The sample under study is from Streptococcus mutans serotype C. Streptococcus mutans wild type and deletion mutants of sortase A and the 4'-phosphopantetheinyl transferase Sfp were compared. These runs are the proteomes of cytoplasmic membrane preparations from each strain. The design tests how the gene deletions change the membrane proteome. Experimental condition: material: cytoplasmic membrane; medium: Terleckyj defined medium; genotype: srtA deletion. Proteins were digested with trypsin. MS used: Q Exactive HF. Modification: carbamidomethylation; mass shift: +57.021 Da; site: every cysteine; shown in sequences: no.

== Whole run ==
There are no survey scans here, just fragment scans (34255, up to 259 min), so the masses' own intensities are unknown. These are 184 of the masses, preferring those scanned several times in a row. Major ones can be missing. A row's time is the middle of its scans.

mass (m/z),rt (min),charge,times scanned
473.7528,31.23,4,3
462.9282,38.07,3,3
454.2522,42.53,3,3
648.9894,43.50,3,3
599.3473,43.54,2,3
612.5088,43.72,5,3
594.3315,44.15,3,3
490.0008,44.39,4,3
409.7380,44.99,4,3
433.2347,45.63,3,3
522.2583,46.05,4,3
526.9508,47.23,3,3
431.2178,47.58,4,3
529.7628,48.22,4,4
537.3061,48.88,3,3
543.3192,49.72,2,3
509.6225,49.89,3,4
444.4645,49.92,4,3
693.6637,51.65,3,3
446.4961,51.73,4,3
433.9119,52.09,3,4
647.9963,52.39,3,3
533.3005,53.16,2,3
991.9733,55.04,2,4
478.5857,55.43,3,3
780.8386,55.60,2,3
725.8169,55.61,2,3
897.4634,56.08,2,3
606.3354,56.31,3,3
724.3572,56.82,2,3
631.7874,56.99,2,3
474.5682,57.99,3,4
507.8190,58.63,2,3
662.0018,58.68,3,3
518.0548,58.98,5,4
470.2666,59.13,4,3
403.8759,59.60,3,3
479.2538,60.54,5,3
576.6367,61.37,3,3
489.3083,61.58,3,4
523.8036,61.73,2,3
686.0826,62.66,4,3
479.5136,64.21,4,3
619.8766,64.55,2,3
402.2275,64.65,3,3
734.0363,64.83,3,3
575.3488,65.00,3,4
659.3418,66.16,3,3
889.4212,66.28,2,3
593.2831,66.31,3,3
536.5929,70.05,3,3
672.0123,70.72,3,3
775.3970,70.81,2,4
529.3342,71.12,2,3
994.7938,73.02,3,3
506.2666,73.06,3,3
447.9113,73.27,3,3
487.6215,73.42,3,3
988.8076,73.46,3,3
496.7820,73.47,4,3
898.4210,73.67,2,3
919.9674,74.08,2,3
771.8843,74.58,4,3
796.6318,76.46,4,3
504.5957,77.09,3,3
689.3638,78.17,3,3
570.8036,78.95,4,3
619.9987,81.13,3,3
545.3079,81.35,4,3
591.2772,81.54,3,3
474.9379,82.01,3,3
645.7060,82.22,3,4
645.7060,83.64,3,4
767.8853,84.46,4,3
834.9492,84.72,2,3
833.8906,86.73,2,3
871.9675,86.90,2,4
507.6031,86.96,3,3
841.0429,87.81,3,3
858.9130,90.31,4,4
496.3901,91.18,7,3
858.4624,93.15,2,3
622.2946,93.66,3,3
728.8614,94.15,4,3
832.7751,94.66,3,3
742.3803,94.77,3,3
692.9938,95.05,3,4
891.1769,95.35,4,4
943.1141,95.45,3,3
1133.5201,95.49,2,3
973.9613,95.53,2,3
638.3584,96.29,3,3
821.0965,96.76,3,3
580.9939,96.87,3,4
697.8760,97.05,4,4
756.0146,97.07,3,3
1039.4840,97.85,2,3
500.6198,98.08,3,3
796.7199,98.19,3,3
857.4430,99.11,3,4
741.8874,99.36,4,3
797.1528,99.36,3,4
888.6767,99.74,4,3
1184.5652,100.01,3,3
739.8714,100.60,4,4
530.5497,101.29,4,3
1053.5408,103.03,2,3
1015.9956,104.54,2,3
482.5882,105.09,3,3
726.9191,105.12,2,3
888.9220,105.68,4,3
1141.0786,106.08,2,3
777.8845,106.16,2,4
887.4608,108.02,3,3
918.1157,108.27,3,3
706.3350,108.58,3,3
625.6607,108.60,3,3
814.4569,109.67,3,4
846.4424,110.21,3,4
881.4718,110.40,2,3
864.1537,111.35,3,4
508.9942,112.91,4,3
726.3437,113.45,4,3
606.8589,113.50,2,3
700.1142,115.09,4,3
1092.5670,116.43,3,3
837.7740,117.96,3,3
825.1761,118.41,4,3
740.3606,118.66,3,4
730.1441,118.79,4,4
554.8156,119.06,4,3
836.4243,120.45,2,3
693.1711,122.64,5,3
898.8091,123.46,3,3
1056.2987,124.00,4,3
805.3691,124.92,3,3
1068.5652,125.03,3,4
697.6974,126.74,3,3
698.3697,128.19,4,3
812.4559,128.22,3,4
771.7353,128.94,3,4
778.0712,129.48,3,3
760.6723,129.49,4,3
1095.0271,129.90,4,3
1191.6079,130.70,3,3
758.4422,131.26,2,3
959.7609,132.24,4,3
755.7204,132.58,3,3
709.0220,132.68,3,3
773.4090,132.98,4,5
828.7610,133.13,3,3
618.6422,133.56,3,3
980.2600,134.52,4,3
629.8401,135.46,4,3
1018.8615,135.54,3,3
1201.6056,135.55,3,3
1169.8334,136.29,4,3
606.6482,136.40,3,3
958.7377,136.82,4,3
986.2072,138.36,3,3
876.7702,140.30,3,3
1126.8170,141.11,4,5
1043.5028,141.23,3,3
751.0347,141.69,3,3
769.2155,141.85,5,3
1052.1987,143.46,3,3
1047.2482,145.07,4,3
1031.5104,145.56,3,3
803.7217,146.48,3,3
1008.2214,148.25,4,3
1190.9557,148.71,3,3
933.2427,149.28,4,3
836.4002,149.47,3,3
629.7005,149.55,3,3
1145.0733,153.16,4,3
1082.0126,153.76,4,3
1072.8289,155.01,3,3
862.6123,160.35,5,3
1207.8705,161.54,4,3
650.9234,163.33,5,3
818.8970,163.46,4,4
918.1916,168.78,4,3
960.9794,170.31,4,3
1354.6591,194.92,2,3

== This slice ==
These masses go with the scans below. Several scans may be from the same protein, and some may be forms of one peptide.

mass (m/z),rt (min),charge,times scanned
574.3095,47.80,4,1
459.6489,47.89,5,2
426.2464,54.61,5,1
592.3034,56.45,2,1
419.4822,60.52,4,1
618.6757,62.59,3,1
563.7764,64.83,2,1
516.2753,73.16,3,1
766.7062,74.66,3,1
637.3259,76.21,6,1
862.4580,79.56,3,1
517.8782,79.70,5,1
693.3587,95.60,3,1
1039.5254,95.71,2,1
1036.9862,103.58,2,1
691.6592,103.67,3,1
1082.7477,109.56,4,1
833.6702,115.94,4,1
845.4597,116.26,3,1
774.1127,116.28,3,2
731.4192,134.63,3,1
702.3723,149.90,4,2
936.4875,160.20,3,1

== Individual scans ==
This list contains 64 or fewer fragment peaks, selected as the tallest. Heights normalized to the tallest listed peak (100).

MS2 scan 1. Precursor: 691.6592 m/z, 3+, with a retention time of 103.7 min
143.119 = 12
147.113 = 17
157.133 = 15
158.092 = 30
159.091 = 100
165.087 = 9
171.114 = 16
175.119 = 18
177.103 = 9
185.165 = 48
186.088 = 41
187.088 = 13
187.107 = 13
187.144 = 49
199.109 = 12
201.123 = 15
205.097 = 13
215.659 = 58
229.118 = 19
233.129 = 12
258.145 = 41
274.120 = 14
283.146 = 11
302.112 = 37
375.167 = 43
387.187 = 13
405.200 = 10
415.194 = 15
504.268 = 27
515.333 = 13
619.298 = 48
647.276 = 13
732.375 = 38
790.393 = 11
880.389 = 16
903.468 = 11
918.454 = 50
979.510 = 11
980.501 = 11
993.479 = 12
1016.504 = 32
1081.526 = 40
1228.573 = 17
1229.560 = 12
Plausible peptides:
  NASPYNPTFYWLDVEEK, confident
Peak labels: y1+ 147.113 | a2+ 158.092 | imm(W) 159.091 | PT-CO internal 171.114 | b2+ 186.088 | PT internal 199.109 | LD-CO internal 201.123 | LD internal 229.118 | y2-H2O+ 258.145 | PYN internal 375.167 | y3-H2O+ 387.187 | y3+ 405.200 | y4+ 504.268 | y5+ 619.298 | b6+ 647.276 | y6+ 732.375 | y7+ 918.454 | y8+ 1081.526 | y9+ 1228.573

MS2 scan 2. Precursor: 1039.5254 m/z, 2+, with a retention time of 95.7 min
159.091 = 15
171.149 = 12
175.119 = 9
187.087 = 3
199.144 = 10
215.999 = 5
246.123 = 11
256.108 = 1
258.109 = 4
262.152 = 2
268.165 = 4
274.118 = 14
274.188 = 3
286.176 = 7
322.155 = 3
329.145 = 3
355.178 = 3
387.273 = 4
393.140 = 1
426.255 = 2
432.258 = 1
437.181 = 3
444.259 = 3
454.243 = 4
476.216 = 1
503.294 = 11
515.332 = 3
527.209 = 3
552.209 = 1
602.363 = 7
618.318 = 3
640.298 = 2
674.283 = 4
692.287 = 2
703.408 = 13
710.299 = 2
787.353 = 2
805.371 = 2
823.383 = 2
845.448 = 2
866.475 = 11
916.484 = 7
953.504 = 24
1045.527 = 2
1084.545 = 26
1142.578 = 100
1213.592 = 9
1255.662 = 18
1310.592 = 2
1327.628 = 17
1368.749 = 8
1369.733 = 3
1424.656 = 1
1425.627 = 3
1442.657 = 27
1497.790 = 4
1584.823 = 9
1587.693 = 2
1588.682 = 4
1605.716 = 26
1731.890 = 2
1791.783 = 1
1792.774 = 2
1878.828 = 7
Plausible peptides:
  SSTAFSELLPEAQVDAAVSR, confident
Peak labels: y1+ 175.119 | b3-H2O+ 258.109 | y2+ 262.152 | b4-H2O+ 329.145 | y4+ 432.258 | b5-H2O+ 476.216 | y5+ 503.294 | y6+ 618.318 | PEAQVD internal 640.298 | b7-H2O+ 692.287 | b7+ 710.299 | b8-H2O+ 805.371 | b8+ 823.383 | y8+ 845.448 | y9+ 916.484 | y10+ 1045.527 | y11+ 1142.578 | y12+ 1255.662 | y13+ 1368.749 | y14+ 1497.790 | y15+ 1584.823 | y16+ 1731.890
Likely also present: VVSWYDNEMSYTSQLVR (2+, m/z 1038.99): b2+ 199.144 | y2+ 274.188 | b3+ 286.176 | y3+ 387.273 | y4+ 515.332 | y5+ 602.363 | y6+ 703.408 | y7+ 866.475 | y8+ 953.504 | y9+ 1084.545 | y10+ 1213.592 | y11+ 1327.628 | y12+ 1442.657 | y13+ 1605.716 | y15+ 1878.828

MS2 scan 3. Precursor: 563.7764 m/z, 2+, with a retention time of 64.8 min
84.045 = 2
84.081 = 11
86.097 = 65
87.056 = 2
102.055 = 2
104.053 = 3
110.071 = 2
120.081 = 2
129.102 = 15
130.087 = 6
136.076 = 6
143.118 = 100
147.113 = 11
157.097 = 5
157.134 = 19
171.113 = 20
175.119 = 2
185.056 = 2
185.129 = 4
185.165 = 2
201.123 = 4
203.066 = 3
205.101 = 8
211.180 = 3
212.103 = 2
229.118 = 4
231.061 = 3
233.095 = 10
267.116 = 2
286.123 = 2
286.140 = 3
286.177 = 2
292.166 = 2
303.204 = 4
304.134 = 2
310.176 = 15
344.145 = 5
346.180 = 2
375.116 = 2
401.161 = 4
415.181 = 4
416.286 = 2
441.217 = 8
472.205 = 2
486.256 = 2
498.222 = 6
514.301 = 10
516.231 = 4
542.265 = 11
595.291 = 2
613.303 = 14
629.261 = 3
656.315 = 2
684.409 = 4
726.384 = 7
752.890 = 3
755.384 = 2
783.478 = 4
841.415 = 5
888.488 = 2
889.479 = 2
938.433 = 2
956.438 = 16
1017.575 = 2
Plausible peptides:
  GIDDIATMYK, confident
Peak labels: imm(K-NH3) 84.081 | imm(L/I) 86.097 | imm(M) 104.053 | y1-H2O+ 129.102 | y1-NH3+ 130.087 | imm(Y) 136.076 | a2+ 143.118 | y1+ 147.113 | IA-CO internal 157.134 | b2+ 171.113 | IA internal 185.129 | ID-CO internal 201.123 | DD-CO internal 203.066 | TM-CO internal 205.101 | ID internal 229.118 | DD internal 231.061 | TM internal 233.095 | ATM-H2O internal 286.123 | b3+ 286.140 | IAT internal 286.177 | y2-H2O+ 292.166 | ATM internal 304.134 | y2+ 310.176 | IDD internal 344.145 | DDIA internal 415.181 | y3+ 441.217 | y4+ 542.265 | y5-H2O+ 595.291 | y5+ 613.303 | y6+ 726.384 | y7+ 841.415 | y8-H2O+ 938.433 | y8+ 956.438

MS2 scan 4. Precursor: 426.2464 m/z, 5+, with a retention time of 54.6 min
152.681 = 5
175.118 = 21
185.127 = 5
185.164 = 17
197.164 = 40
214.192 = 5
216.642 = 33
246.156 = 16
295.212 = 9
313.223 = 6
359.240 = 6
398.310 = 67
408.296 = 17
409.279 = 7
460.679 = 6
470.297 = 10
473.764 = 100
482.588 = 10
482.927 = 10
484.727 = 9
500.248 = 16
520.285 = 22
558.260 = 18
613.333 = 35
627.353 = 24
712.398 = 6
Plausible peptides:
  KVLEVIDRLDYRPNAVAR, fairly confident
Peak labels: y1+ 175.118 | y2+ 246.156 | b4+ 470.297 | y8++ 473.764 | y12+++ 482.588 | DRLD internal 500.248 | y13+++ 520.285 | y6+ 627.353

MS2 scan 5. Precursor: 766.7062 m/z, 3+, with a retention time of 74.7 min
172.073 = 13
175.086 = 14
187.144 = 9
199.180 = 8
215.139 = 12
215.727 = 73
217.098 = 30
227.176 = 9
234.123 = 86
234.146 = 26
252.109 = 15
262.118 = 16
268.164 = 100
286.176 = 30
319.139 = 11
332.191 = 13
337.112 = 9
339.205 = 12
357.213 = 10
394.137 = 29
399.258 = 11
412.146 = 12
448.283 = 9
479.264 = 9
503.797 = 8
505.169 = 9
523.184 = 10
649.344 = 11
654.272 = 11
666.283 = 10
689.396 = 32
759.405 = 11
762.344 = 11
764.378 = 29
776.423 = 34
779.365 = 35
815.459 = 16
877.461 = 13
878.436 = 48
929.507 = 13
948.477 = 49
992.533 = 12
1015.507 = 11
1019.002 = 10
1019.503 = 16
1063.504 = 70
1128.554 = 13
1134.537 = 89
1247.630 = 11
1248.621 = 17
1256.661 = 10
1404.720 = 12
Plausible peptides:
  NFGNAYDIFKNHIDNSTLSK, fairly confident
Peak labels: a2+ 234.123 | y2+ 234.146 | b2+ 262.118 | b3+ 319.139 | y4+ 448.283 | y6+ 649.344 | y7+ 764.378 | y8+ 877.461 | y18++ 1019.002 | y18++ isotope 1019.503 | y10+ 1128.554 | y11+ 1256.661

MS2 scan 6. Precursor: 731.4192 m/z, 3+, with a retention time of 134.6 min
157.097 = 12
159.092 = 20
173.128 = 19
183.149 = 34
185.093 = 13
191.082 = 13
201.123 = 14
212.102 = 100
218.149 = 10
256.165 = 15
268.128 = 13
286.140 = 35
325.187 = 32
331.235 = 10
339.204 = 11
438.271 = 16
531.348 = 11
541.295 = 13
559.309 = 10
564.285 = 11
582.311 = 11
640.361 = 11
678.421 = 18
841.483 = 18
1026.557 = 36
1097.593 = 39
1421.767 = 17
Plausible peptides:
  TTTVGVVIPNIANAYFSILAK, fairly confident
Peak labels: VG internal 157.097 | b2-H2O+ 185.093 | y2-NH3+ 201.123 | PN internal 212.102 | y2+ 218.149 | VGV internal 256.165 | b3-H2O+ 286.140 | IPN internal 325.187 | y3+ 331.235 | IPNI internal 438.271 | y5+ 531.348 | b6-H2O+ 541.295 | b6+ 559.309 | b7-H2O+ 640.361 | y6+ 678.421 | y7+ 841.483 | y9+ 1026.557 | y10+ 1097.593 | y13+ 1421.767

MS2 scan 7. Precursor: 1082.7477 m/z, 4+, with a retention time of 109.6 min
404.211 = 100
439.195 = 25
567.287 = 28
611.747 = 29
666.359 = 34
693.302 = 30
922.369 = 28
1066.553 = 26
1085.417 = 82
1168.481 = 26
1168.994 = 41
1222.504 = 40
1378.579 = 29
Plausible peptides:
  KYQFVTIADWYQAAVAHPEIWTESDGVHYNDSSDEGAK, fairly confident
Peak labels: y4+ 404.211 | YQF internal 439.195 | b4+ 567.287 | y11++ 611.747 | b5+ 666.359 | y7+ 693.302 | y9+ 922.369 | b9+ 1066.553 | y10+ 1085.417 | y21++ 1168.481 | y11+ 1222.504 | y13+ 1378.579

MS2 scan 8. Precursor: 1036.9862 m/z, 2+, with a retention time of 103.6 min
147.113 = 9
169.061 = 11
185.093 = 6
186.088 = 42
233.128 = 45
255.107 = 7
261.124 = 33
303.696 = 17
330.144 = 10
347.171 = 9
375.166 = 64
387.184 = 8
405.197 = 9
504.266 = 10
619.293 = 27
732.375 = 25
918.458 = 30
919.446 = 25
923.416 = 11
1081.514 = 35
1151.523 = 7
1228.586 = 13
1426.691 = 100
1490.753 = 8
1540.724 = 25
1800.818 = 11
The same neutral mass as scan 1, in a different charge state and at about the same time. Recurring here: that scan's y1+, y3+, y4+, y5+, y6+, y7+, y8+ and y9+.
Plausible peptides:
  NASPYNPTFYWLDVEEK, confident
Peak labels: y1+ 147.113 | b2-NH3+ 169.061 | SP internal 185.093 | b2+ 186.088 | PY-CO internal 233.128 | b3-H2O+ 255.107 | PY internal 261.124 | PYN internal 375.166 | y3-H2O+ 387.184 | y3+ 405.197 | y4+ 504.266 | y5+ 619.293 | y6+ 732.375 | y7+ 918.458 | y8+ 1081.514 | y9+ 1228.586 | y11+ 1426.691 | y12+ 1540.724 | y14+ 1800.818

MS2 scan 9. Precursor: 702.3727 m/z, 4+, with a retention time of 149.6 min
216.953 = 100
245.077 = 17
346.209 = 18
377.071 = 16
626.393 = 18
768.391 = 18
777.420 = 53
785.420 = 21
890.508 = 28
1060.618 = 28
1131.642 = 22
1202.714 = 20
Plausible peptides:
  VINSGATAAYVAEDELAAGLLNGLFAAGK, tentative
Peak labels: ED internal 245.077 | y4+ 346.209 | b9-NH3+ 768.391 | y8+ 777.420 | b9+ 785.420 | y9+ 890.508 | y11+ 1060.618 | y12+ 1131.642

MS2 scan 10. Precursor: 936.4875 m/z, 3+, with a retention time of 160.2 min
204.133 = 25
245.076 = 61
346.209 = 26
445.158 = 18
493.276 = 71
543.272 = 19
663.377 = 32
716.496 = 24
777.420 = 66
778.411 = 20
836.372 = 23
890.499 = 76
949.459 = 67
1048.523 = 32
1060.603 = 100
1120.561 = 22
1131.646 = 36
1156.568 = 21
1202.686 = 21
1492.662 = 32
Plausible peptides:
  VIN(+0.98)SGATAAYVAEDELAAGLLNGLFAAGK, leaning
Peak labels: y2+ 204.133 | ED internal 245.076 | y4+ 346.209 | y5+ 493.276 | b6+ 543.272 | y7+ 663.377 | y8+ 777.420 | y9+ 890.499 | b10+ 949.459 | b11+ 1048.523 | y11+ 1060.603 | y12+ 1131.646 | y13+ 1202.686 | b15+ 1492.662

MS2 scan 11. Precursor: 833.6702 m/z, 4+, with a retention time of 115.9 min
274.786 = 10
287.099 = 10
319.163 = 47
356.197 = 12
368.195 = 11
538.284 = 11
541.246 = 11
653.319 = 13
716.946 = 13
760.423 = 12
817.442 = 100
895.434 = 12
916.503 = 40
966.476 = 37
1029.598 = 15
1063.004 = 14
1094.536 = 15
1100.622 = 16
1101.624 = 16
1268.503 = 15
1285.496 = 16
Plausible peptides: unknown

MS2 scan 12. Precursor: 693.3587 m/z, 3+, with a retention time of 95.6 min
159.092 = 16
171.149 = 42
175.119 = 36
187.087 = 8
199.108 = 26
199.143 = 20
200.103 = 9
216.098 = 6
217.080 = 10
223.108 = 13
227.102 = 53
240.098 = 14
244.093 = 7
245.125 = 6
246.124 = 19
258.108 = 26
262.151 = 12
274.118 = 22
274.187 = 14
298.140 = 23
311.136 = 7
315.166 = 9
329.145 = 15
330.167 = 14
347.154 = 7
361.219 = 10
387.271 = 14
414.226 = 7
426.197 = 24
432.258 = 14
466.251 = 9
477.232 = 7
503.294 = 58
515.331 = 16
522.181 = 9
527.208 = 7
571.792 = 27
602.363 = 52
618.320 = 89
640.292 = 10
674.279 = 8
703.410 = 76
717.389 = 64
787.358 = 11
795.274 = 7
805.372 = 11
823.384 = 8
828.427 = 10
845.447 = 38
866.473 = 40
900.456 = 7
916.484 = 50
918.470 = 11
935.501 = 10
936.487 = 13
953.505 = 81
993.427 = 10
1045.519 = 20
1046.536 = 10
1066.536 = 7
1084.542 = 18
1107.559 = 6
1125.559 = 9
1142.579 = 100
The same neutral mass as scan 2, at another charge and at about the same time. Shared peaks include that scan's y2+, y4+, y5+, y6+, y8+, y9+, y10+ and y11+.
Plausible peptides:
  SSTAFSELLPEAQVDAAVSR, fairly confident
Peak labels: y1+ 175.119 | PE-CO internal 199.108 | AQ internal 200.103 | SE internal 217.080 | PE internal 227.102 | y2-NH3+ 245.125 | b3-H2O+ 258.108 | y2+ 262.151 | PEA internal 298.140 | b4-H2O+ 329.145 | SEL internal 330.167 | b4+ 347.154 | y3+ 361.219 | y8-H2O++ 414.226 | PEAQ internal 426.197 | y4+ 432.258 | FSEL internal 477.232 | y5+ 503.294 | y11++ 571.792 | y6+ 618.320 | PEAQVD internal 640.292 | y7+ 717.389 | b8-H2O+ 805.372 | b8+ 823.384 | y8-NH3+ 828.427 | y8+ 845.447 | y9+ 916.484 | y10+ 1045.519 | y11-NH3+ 1125.559 | y11+ 1142.579

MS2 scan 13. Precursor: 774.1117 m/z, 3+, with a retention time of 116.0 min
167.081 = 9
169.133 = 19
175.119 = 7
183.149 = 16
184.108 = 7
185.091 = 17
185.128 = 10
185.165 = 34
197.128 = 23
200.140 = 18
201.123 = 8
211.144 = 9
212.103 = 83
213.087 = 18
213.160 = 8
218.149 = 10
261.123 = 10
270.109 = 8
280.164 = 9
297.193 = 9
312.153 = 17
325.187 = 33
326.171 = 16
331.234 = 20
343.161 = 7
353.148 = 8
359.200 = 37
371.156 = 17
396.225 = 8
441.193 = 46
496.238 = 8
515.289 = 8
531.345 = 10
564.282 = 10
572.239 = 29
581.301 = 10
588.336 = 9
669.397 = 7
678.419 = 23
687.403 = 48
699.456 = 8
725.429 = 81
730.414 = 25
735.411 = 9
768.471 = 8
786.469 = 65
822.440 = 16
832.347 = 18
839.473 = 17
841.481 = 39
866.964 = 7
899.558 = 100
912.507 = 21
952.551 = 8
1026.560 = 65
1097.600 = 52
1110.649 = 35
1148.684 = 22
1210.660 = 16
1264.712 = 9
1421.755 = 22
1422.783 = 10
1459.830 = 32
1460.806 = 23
Against scan 6, this peptide measures about 128.08 Da heavier. The peaks in common include scan 6's y2+, y3+, y5+, y6+, y7+, y9+ and y10+.
Plausible peptides:
  KTTTVGVVIPNIANAYFSILAK, confident
Peak labels: y2-H2O+ 200.140 | y2-NH3+ 201.123 | y2+ 218.149 | IPN internal 325.187 | y3+ 331.234 | PNIA internal 396.225 | y5+ 531.345 | PNIANA internal 581.301 | b6+ 588.336 | b7-H2O+ 669.397 | y6+ 678.419 | b7+ 687.403 | b8-H2O+ 768.471 | b8+ 786.469 | y7+ 841.481 | b9+ 899.558 | y8+ 912.507 | y9+ 1026.560 | y10+ 1097.600 | b11+ 1110.649

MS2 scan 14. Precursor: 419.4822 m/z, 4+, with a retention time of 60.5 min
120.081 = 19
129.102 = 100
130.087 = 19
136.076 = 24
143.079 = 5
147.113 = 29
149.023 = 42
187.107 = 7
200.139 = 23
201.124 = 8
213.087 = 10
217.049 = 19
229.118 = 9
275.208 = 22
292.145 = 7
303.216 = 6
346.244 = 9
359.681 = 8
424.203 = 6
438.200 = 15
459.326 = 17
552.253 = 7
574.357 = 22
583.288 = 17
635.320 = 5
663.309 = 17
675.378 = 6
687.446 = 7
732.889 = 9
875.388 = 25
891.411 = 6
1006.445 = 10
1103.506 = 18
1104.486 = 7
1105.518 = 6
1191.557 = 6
Plausible peptides:
  IPDVRDYELDLAKK, confident
Peak labels: y1-H2O+ 129.102 | y1-NH3+ 130.087 | imm(Y) 136.076 | y1+ 147.113 | y2+ 275.208 | y3+ 346.244 | y4+ 459.326 | y5+ 574.357 | y11++ 675.378 | y6+ 687.446 | y12++ 732.889

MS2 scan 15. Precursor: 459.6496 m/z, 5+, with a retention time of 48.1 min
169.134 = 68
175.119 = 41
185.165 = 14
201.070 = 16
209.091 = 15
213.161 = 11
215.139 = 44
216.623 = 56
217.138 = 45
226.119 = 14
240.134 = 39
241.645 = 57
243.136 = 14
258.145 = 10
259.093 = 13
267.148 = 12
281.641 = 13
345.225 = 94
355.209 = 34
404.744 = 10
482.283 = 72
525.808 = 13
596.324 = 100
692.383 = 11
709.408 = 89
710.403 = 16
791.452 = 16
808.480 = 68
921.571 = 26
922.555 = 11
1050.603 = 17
Plausible peptides:
  IMNKEELEEKEIVLNHGIR, fairly confident
Peak labels: y1+ 175.119 | IV-CO internal 185.165 | IV internal 213.161 | EL-CO internal 215.139 | a2+ 217.138 | KE-H2O internal 240.134 | y4++ 241.645 | EL internal 243.136 | KE internal 258.145 | EE internal 259.093 | y3+ 345.225 | y6++ 355.209 | y7++ 404.744 | y4+ 482.283 | y9++ 525.808 | y5+ 596.324 | y6-NH3+ 692.383 | y6+ 709.408 | y7-NH3+ 791.452 | y7+ 808.480 | y8+ 921.571 | y9+ 1050.603

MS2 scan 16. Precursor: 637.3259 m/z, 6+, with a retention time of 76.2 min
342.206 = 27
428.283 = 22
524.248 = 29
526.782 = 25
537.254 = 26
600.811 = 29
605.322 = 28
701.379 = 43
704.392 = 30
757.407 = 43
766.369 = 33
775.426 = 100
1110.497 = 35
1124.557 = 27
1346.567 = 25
Plausible peptides:
  LNYDLHQYTSQGHIEGFKNTLDLNQIAVNKDTK isolated at M+1, tentative
Peak labels: b8++ 524.248 | y5+ 605.322 | y6+ 704.392 | y7-H2O+ 757.407 | y7+ 775.426

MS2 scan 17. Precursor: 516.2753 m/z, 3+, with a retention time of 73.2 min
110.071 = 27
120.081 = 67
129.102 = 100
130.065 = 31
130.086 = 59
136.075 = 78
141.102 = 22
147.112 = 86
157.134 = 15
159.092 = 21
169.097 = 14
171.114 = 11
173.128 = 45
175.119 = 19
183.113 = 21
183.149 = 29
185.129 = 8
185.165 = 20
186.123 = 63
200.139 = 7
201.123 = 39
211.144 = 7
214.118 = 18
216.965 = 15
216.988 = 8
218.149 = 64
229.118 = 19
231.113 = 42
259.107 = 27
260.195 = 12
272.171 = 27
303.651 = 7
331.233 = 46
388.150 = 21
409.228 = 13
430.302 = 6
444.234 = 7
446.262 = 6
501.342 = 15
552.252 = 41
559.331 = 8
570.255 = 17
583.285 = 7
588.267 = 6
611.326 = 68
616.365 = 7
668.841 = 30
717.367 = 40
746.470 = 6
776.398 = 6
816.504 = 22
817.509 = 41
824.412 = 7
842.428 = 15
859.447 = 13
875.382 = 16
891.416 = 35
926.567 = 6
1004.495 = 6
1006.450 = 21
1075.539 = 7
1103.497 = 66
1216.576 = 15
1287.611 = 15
Against scan 14, this peptide measures about 128.10 Da lighter. Shared peaks include scan 14's y1+. Shifted by that mass, divided by the ion's charge: that scan's y3+ to 218.149 (y2+ here), y4+ to 331.233 (y3+ here), y5+ to 446.262 (y4+ here), y11++ to 611.326 (y10++ here), y12++ to 668.841 (y11++ here).
Plausible peptides:
  IPDVRDYELDLAK, confident
Peak labels: y1-H2O+ 129.102 | y1-NH3+ 130.086 | imm(Y) 136.075 | y1+ 147.112 | a2+ 183.149 | y2-H2O+ 200.139 | y2-NH3+ 201.123 | b2+ 211.144 | y2+ 218.149 | y3+ 331.233 | y4+ 446.262 | PDVRD internal 583.285 | y10++ 611.326 | y11++ 668.841 | y12++ 717.367 | b10+ 1216.576

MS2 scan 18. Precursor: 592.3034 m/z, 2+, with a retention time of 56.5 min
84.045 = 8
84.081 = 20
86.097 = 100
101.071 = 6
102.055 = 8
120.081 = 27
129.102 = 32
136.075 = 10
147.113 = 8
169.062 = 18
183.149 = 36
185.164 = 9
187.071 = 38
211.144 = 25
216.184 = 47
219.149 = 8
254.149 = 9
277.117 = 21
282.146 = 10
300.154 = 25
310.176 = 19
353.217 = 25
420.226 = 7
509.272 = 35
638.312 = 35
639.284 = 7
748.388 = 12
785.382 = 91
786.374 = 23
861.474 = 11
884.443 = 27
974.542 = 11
Plausible peptides:
  EGLVFEAQYK, confident
Peak labels: imm(E-H2O) 84.045 | imm(K-NH3) 84.081 | imm(L/I) 86.097 | imm(Q) 101.071 | a1+ 102.055 | imm(F) 120.081 | y1-H2O+ 129.102 | imm(Y) 136.075 | y1+ 147.113 | b2-H2O+ 169.062 | b2+ 187.071 | FE internal 277.117 | b3-H2O+ 282.146 | b3+ 300.154 | y2+ 310.176 | y3-H2O+ 420.226 | y4+ 509.272 | y5+ 638.312 | y6+ 785.382 | y7+ 884.443

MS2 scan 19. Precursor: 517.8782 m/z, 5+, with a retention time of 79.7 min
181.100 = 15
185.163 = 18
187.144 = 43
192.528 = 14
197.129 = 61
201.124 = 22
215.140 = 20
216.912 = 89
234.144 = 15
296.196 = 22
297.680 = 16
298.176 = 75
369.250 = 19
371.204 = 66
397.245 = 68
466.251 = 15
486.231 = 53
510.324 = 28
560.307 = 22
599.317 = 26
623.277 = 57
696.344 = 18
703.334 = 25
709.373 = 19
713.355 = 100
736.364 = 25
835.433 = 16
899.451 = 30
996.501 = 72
Plausible peptides:
  TPVVLSGTVDLEHQLPSVNIDHSK, fairly confident
Peak labels: b2-H2O+ 181.100 | PV internal 197.129 | LS internal 201.124 | y2+ 234.144 | PVV internal 296.196 | b3+ 298.176 | a4+ 369.250 | y3+ 371.204 | b4+ 397.245 | y4+ 486.231 | b5+ 510.324 | y5+ 599.317 | y6+ 713.355 | b16-NH3++ 835.433 | y8+ 899.451 | y9+ 996.501

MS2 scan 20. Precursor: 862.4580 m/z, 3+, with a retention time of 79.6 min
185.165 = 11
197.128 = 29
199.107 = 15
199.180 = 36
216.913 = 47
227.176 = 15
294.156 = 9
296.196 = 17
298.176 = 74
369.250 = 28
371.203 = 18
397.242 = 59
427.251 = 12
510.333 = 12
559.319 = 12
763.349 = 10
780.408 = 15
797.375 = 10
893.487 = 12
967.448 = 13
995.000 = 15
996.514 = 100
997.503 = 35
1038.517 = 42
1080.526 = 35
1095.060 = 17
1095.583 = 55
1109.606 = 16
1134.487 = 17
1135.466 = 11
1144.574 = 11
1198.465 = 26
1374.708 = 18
Same neutral mass as scan 19, in a different charge state and at about the same time. Shared peaks include scan 19's b3+, b4+, b5+, y3+ and y9+.
Plausible peptides:
  TPVVLSGTVDLEHQLPSVNIDHSK, fairly confident
Peak labels: PV internal 197.128 | b2+ 199.107 | PVV internal 296.196 | b3+ 298.176 | a4+ 369.250 | y3+ 371.203 | b4+ 397.242 | b5+ 510.333 | y18++ 995.000 | y9+ 996.514 | y19++ 1038.517 | y20++ 1095.060 | y12+ 1374.708

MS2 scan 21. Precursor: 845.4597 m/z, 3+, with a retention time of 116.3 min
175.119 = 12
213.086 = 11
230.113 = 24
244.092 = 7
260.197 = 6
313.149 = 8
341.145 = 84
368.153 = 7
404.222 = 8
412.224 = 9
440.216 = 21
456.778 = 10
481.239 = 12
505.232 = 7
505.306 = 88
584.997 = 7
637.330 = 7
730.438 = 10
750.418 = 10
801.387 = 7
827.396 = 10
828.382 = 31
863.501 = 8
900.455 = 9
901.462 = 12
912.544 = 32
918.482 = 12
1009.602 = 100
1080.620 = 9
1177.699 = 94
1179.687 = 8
Plausible peptides:
  QAQGLSFSVPDQVPAPPSLQNILK, fairly confident
Peak labels: PD internal 213.086 | DQ internal 244.092 | y2+ 260.197 | PDQ internal 341.145 | b4-NH3+ 368.153 | VPDQ internal 440.216 | y8++ 456.778 | b5-NH3+ 481.239 | y9++ 505.306 | PPSLQN internal 637.330 | b8-H2O+ 801.387 | b9-H2O+ 900.455 | y8+ 912.544 | b9+ 918.482 | y9+ 1009.602 | y10+ 1080.620 | y11+ 1177.699

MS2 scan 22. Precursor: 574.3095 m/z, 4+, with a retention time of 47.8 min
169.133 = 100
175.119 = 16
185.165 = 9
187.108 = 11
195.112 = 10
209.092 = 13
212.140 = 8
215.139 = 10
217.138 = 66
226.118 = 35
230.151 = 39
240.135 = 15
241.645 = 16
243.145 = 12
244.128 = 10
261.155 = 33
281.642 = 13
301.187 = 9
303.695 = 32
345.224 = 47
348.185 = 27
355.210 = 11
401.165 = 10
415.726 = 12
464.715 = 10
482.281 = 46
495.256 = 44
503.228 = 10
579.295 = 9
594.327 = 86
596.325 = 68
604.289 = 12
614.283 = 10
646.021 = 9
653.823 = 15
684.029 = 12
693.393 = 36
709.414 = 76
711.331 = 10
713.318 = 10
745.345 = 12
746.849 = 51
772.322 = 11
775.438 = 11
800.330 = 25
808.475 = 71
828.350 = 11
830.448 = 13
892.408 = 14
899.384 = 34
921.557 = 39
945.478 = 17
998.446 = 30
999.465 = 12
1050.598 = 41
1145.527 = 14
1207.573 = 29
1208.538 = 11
Same neutral mass as scan 15, at another charge and at about the same time. Shared peaks include scan 15's y4+, y4++, y5+, y6+, y6++, y7+, y8+ and y9+.
Plausible peptides:
  IMNKEELEEKEIVLNHGIR, confident
Peak labels: y1+ 175.119 | a2+ 217.138 | y4++ 241.645 | y3+ 345.224 | y6++ 355.210 | y4+ 482.281 | MNKE internal 503.228 | y5-NH3+ 579.295 | y5+ 596.325 | y16+++ 646.021 | y17+++ 684.029 | y6+ 709.414 | b6+ 745.345 | y13++ 775.438 | y7+ 808.475 | y8+ 921.557 | y9+ 1050.598
Likely also present: TKADVDFDHVVFSNK (3+, m/z 574.62): b2+ 230.151 | y2+ 261.155 | b3+ 301.187 | y3+ 348.185 | y4+ 495.256 | y5+ 594.327 | y6+ 693.393 | y7+ 830.448 | b8+ 892.408 | y8+ 945.478 | y10+ 1207.573

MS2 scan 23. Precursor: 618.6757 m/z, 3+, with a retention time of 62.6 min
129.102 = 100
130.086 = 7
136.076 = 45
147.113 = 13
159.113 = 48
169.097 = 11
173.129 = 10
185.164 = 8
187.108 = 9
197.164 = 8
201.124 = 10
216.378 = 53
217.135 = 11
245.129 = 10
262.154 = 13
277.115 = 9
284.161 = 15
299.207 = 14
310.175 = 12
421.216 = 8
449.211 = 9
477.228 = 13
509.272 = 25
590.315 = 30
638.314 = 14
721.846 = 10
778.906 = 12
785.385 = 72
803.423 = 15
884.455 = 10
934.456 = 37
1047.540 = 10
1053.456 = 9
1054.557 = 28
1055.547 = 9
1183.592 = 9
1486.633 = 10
Compared with scan 18, the neutral mass is about 670.41 Da heavier. Recurring here: scan 18's y1+, y2+, y4+, y5+, y6+ and y7+.
Plausible peptides:
  KGLPFKEGLVFEAQYK, confident
Peak labels: y1-H2O+ 129.102 | y1-NH3+ 130.086 | imm(Y) 136.076 | y1+ 147.113 | b2-NH3+ 169.097 | b3+ 299.207 | y2+ 310.175 | y4+ 509.272 | y5+ 638.314 | y6+ 785.385 | y7+ 884.455 | y9+ 1054.557 | y10+ 1183.592

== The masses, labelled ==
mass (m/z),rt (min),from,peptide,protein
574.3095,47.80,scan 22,IMNKEELEEKEIVLNHGIR,ccpA
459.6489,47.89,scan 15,IMNKEELEEKEIVLNHGIR,ccpA
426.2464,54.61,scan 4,KVLEVIDRLDYRPNAVAR,ccpA
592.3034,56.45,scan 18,EGLVFEAQYK,ccpA
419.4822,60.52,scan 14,IPDVRDYELDLAKK,Acetyltransferase (A0AAX1K1P1)
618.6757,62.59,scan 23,KGLPFKEGLVFEAQYK,ccpA
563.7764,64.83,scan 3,GIDDIATMYK,ccpA
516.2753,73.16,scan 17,IPDVRDYELDLAK,Acetyltransferase (A0AAX1K1P1)
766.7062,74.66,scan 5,NFGNAYDIFKNHIDNSTLSK,Acetyltransferase (A0AAX1K1P1)
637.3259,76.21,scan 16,LNYDLHQYTSQGHIEGFKNTLDLNQIAVNKDTK isolated at M+1 (uncertain),"Glycoside hydrolase family 25 protein (A0AAX1K624), if the peptide is right"
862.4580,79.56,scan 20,TPVVLSGTVDLEHQLPSVNIDHSK,ccpA
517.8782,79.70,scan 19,TPVVLSGTVDLEHQLPSVNIDHSK,ccpA
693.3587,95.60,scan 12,SSTAFSELLPEAQVDAAVSR,Acetyltransferase (A0AAX1K1P1)
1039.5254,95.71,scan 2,SSTAFSELLPEAQVDAAVSR,Acetyltransferase (A0AAX1K1P1)
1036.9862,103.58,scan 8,NASPYNPTFYWLDVEEK,Glycoside hydrolase family 25 protein (A0AAX1K624)
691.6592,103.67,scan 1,NASPYNPTFYWLDVEEK,Glycoside hydrolase family 25 protein (A0AAX1K624)
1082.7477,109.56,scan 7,KYQFVTIADWYQAAVAHPEIWTESDGVHYNDSSDEGAK,Acetyltransferase (A0AAX1K1P1)
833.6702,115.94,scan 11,unknown,-
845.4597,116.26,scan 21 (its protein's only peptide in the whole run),QAQGLSFSVPDQVPAPPSLQNILK,ung (rests on one peptide)
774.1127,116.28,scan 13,KTTTVGVVIPNIANAYFSILAK,ccpA
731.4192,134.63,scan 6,TTTVGVVIPNIANAYFSILAK,ccpA
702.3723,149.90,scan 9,VINSGATAAYVAEDELAAGLLNGLFAAGK (uncertain),"ccpA, if the peptide is right"
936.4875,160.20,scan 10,VIN(+0.98)SGATAAYVAEDELAAGLLNGLFAAGK (uncertain),"ccpA, if the peptide is right"

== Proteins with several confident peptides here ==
- Scans 2, 5, 7, 12, 14 and 17: 5 peptides of Acetyltransferase (IGS65_007985, A0AAX1K1P1). These scans cover residues 439-478 and 522-572 of its 596 residues.
- Scans 3, 4, 6, 13, 15, 18, 19, 20, 22 and 23: 8 peptides of Catabolite control protein A (ccpA, O07329). These scans cover residues 40-57, 63-94, 144-167, 210-225 and 309-327 of its 333 residues. Scans 9 and 10 may belong here too.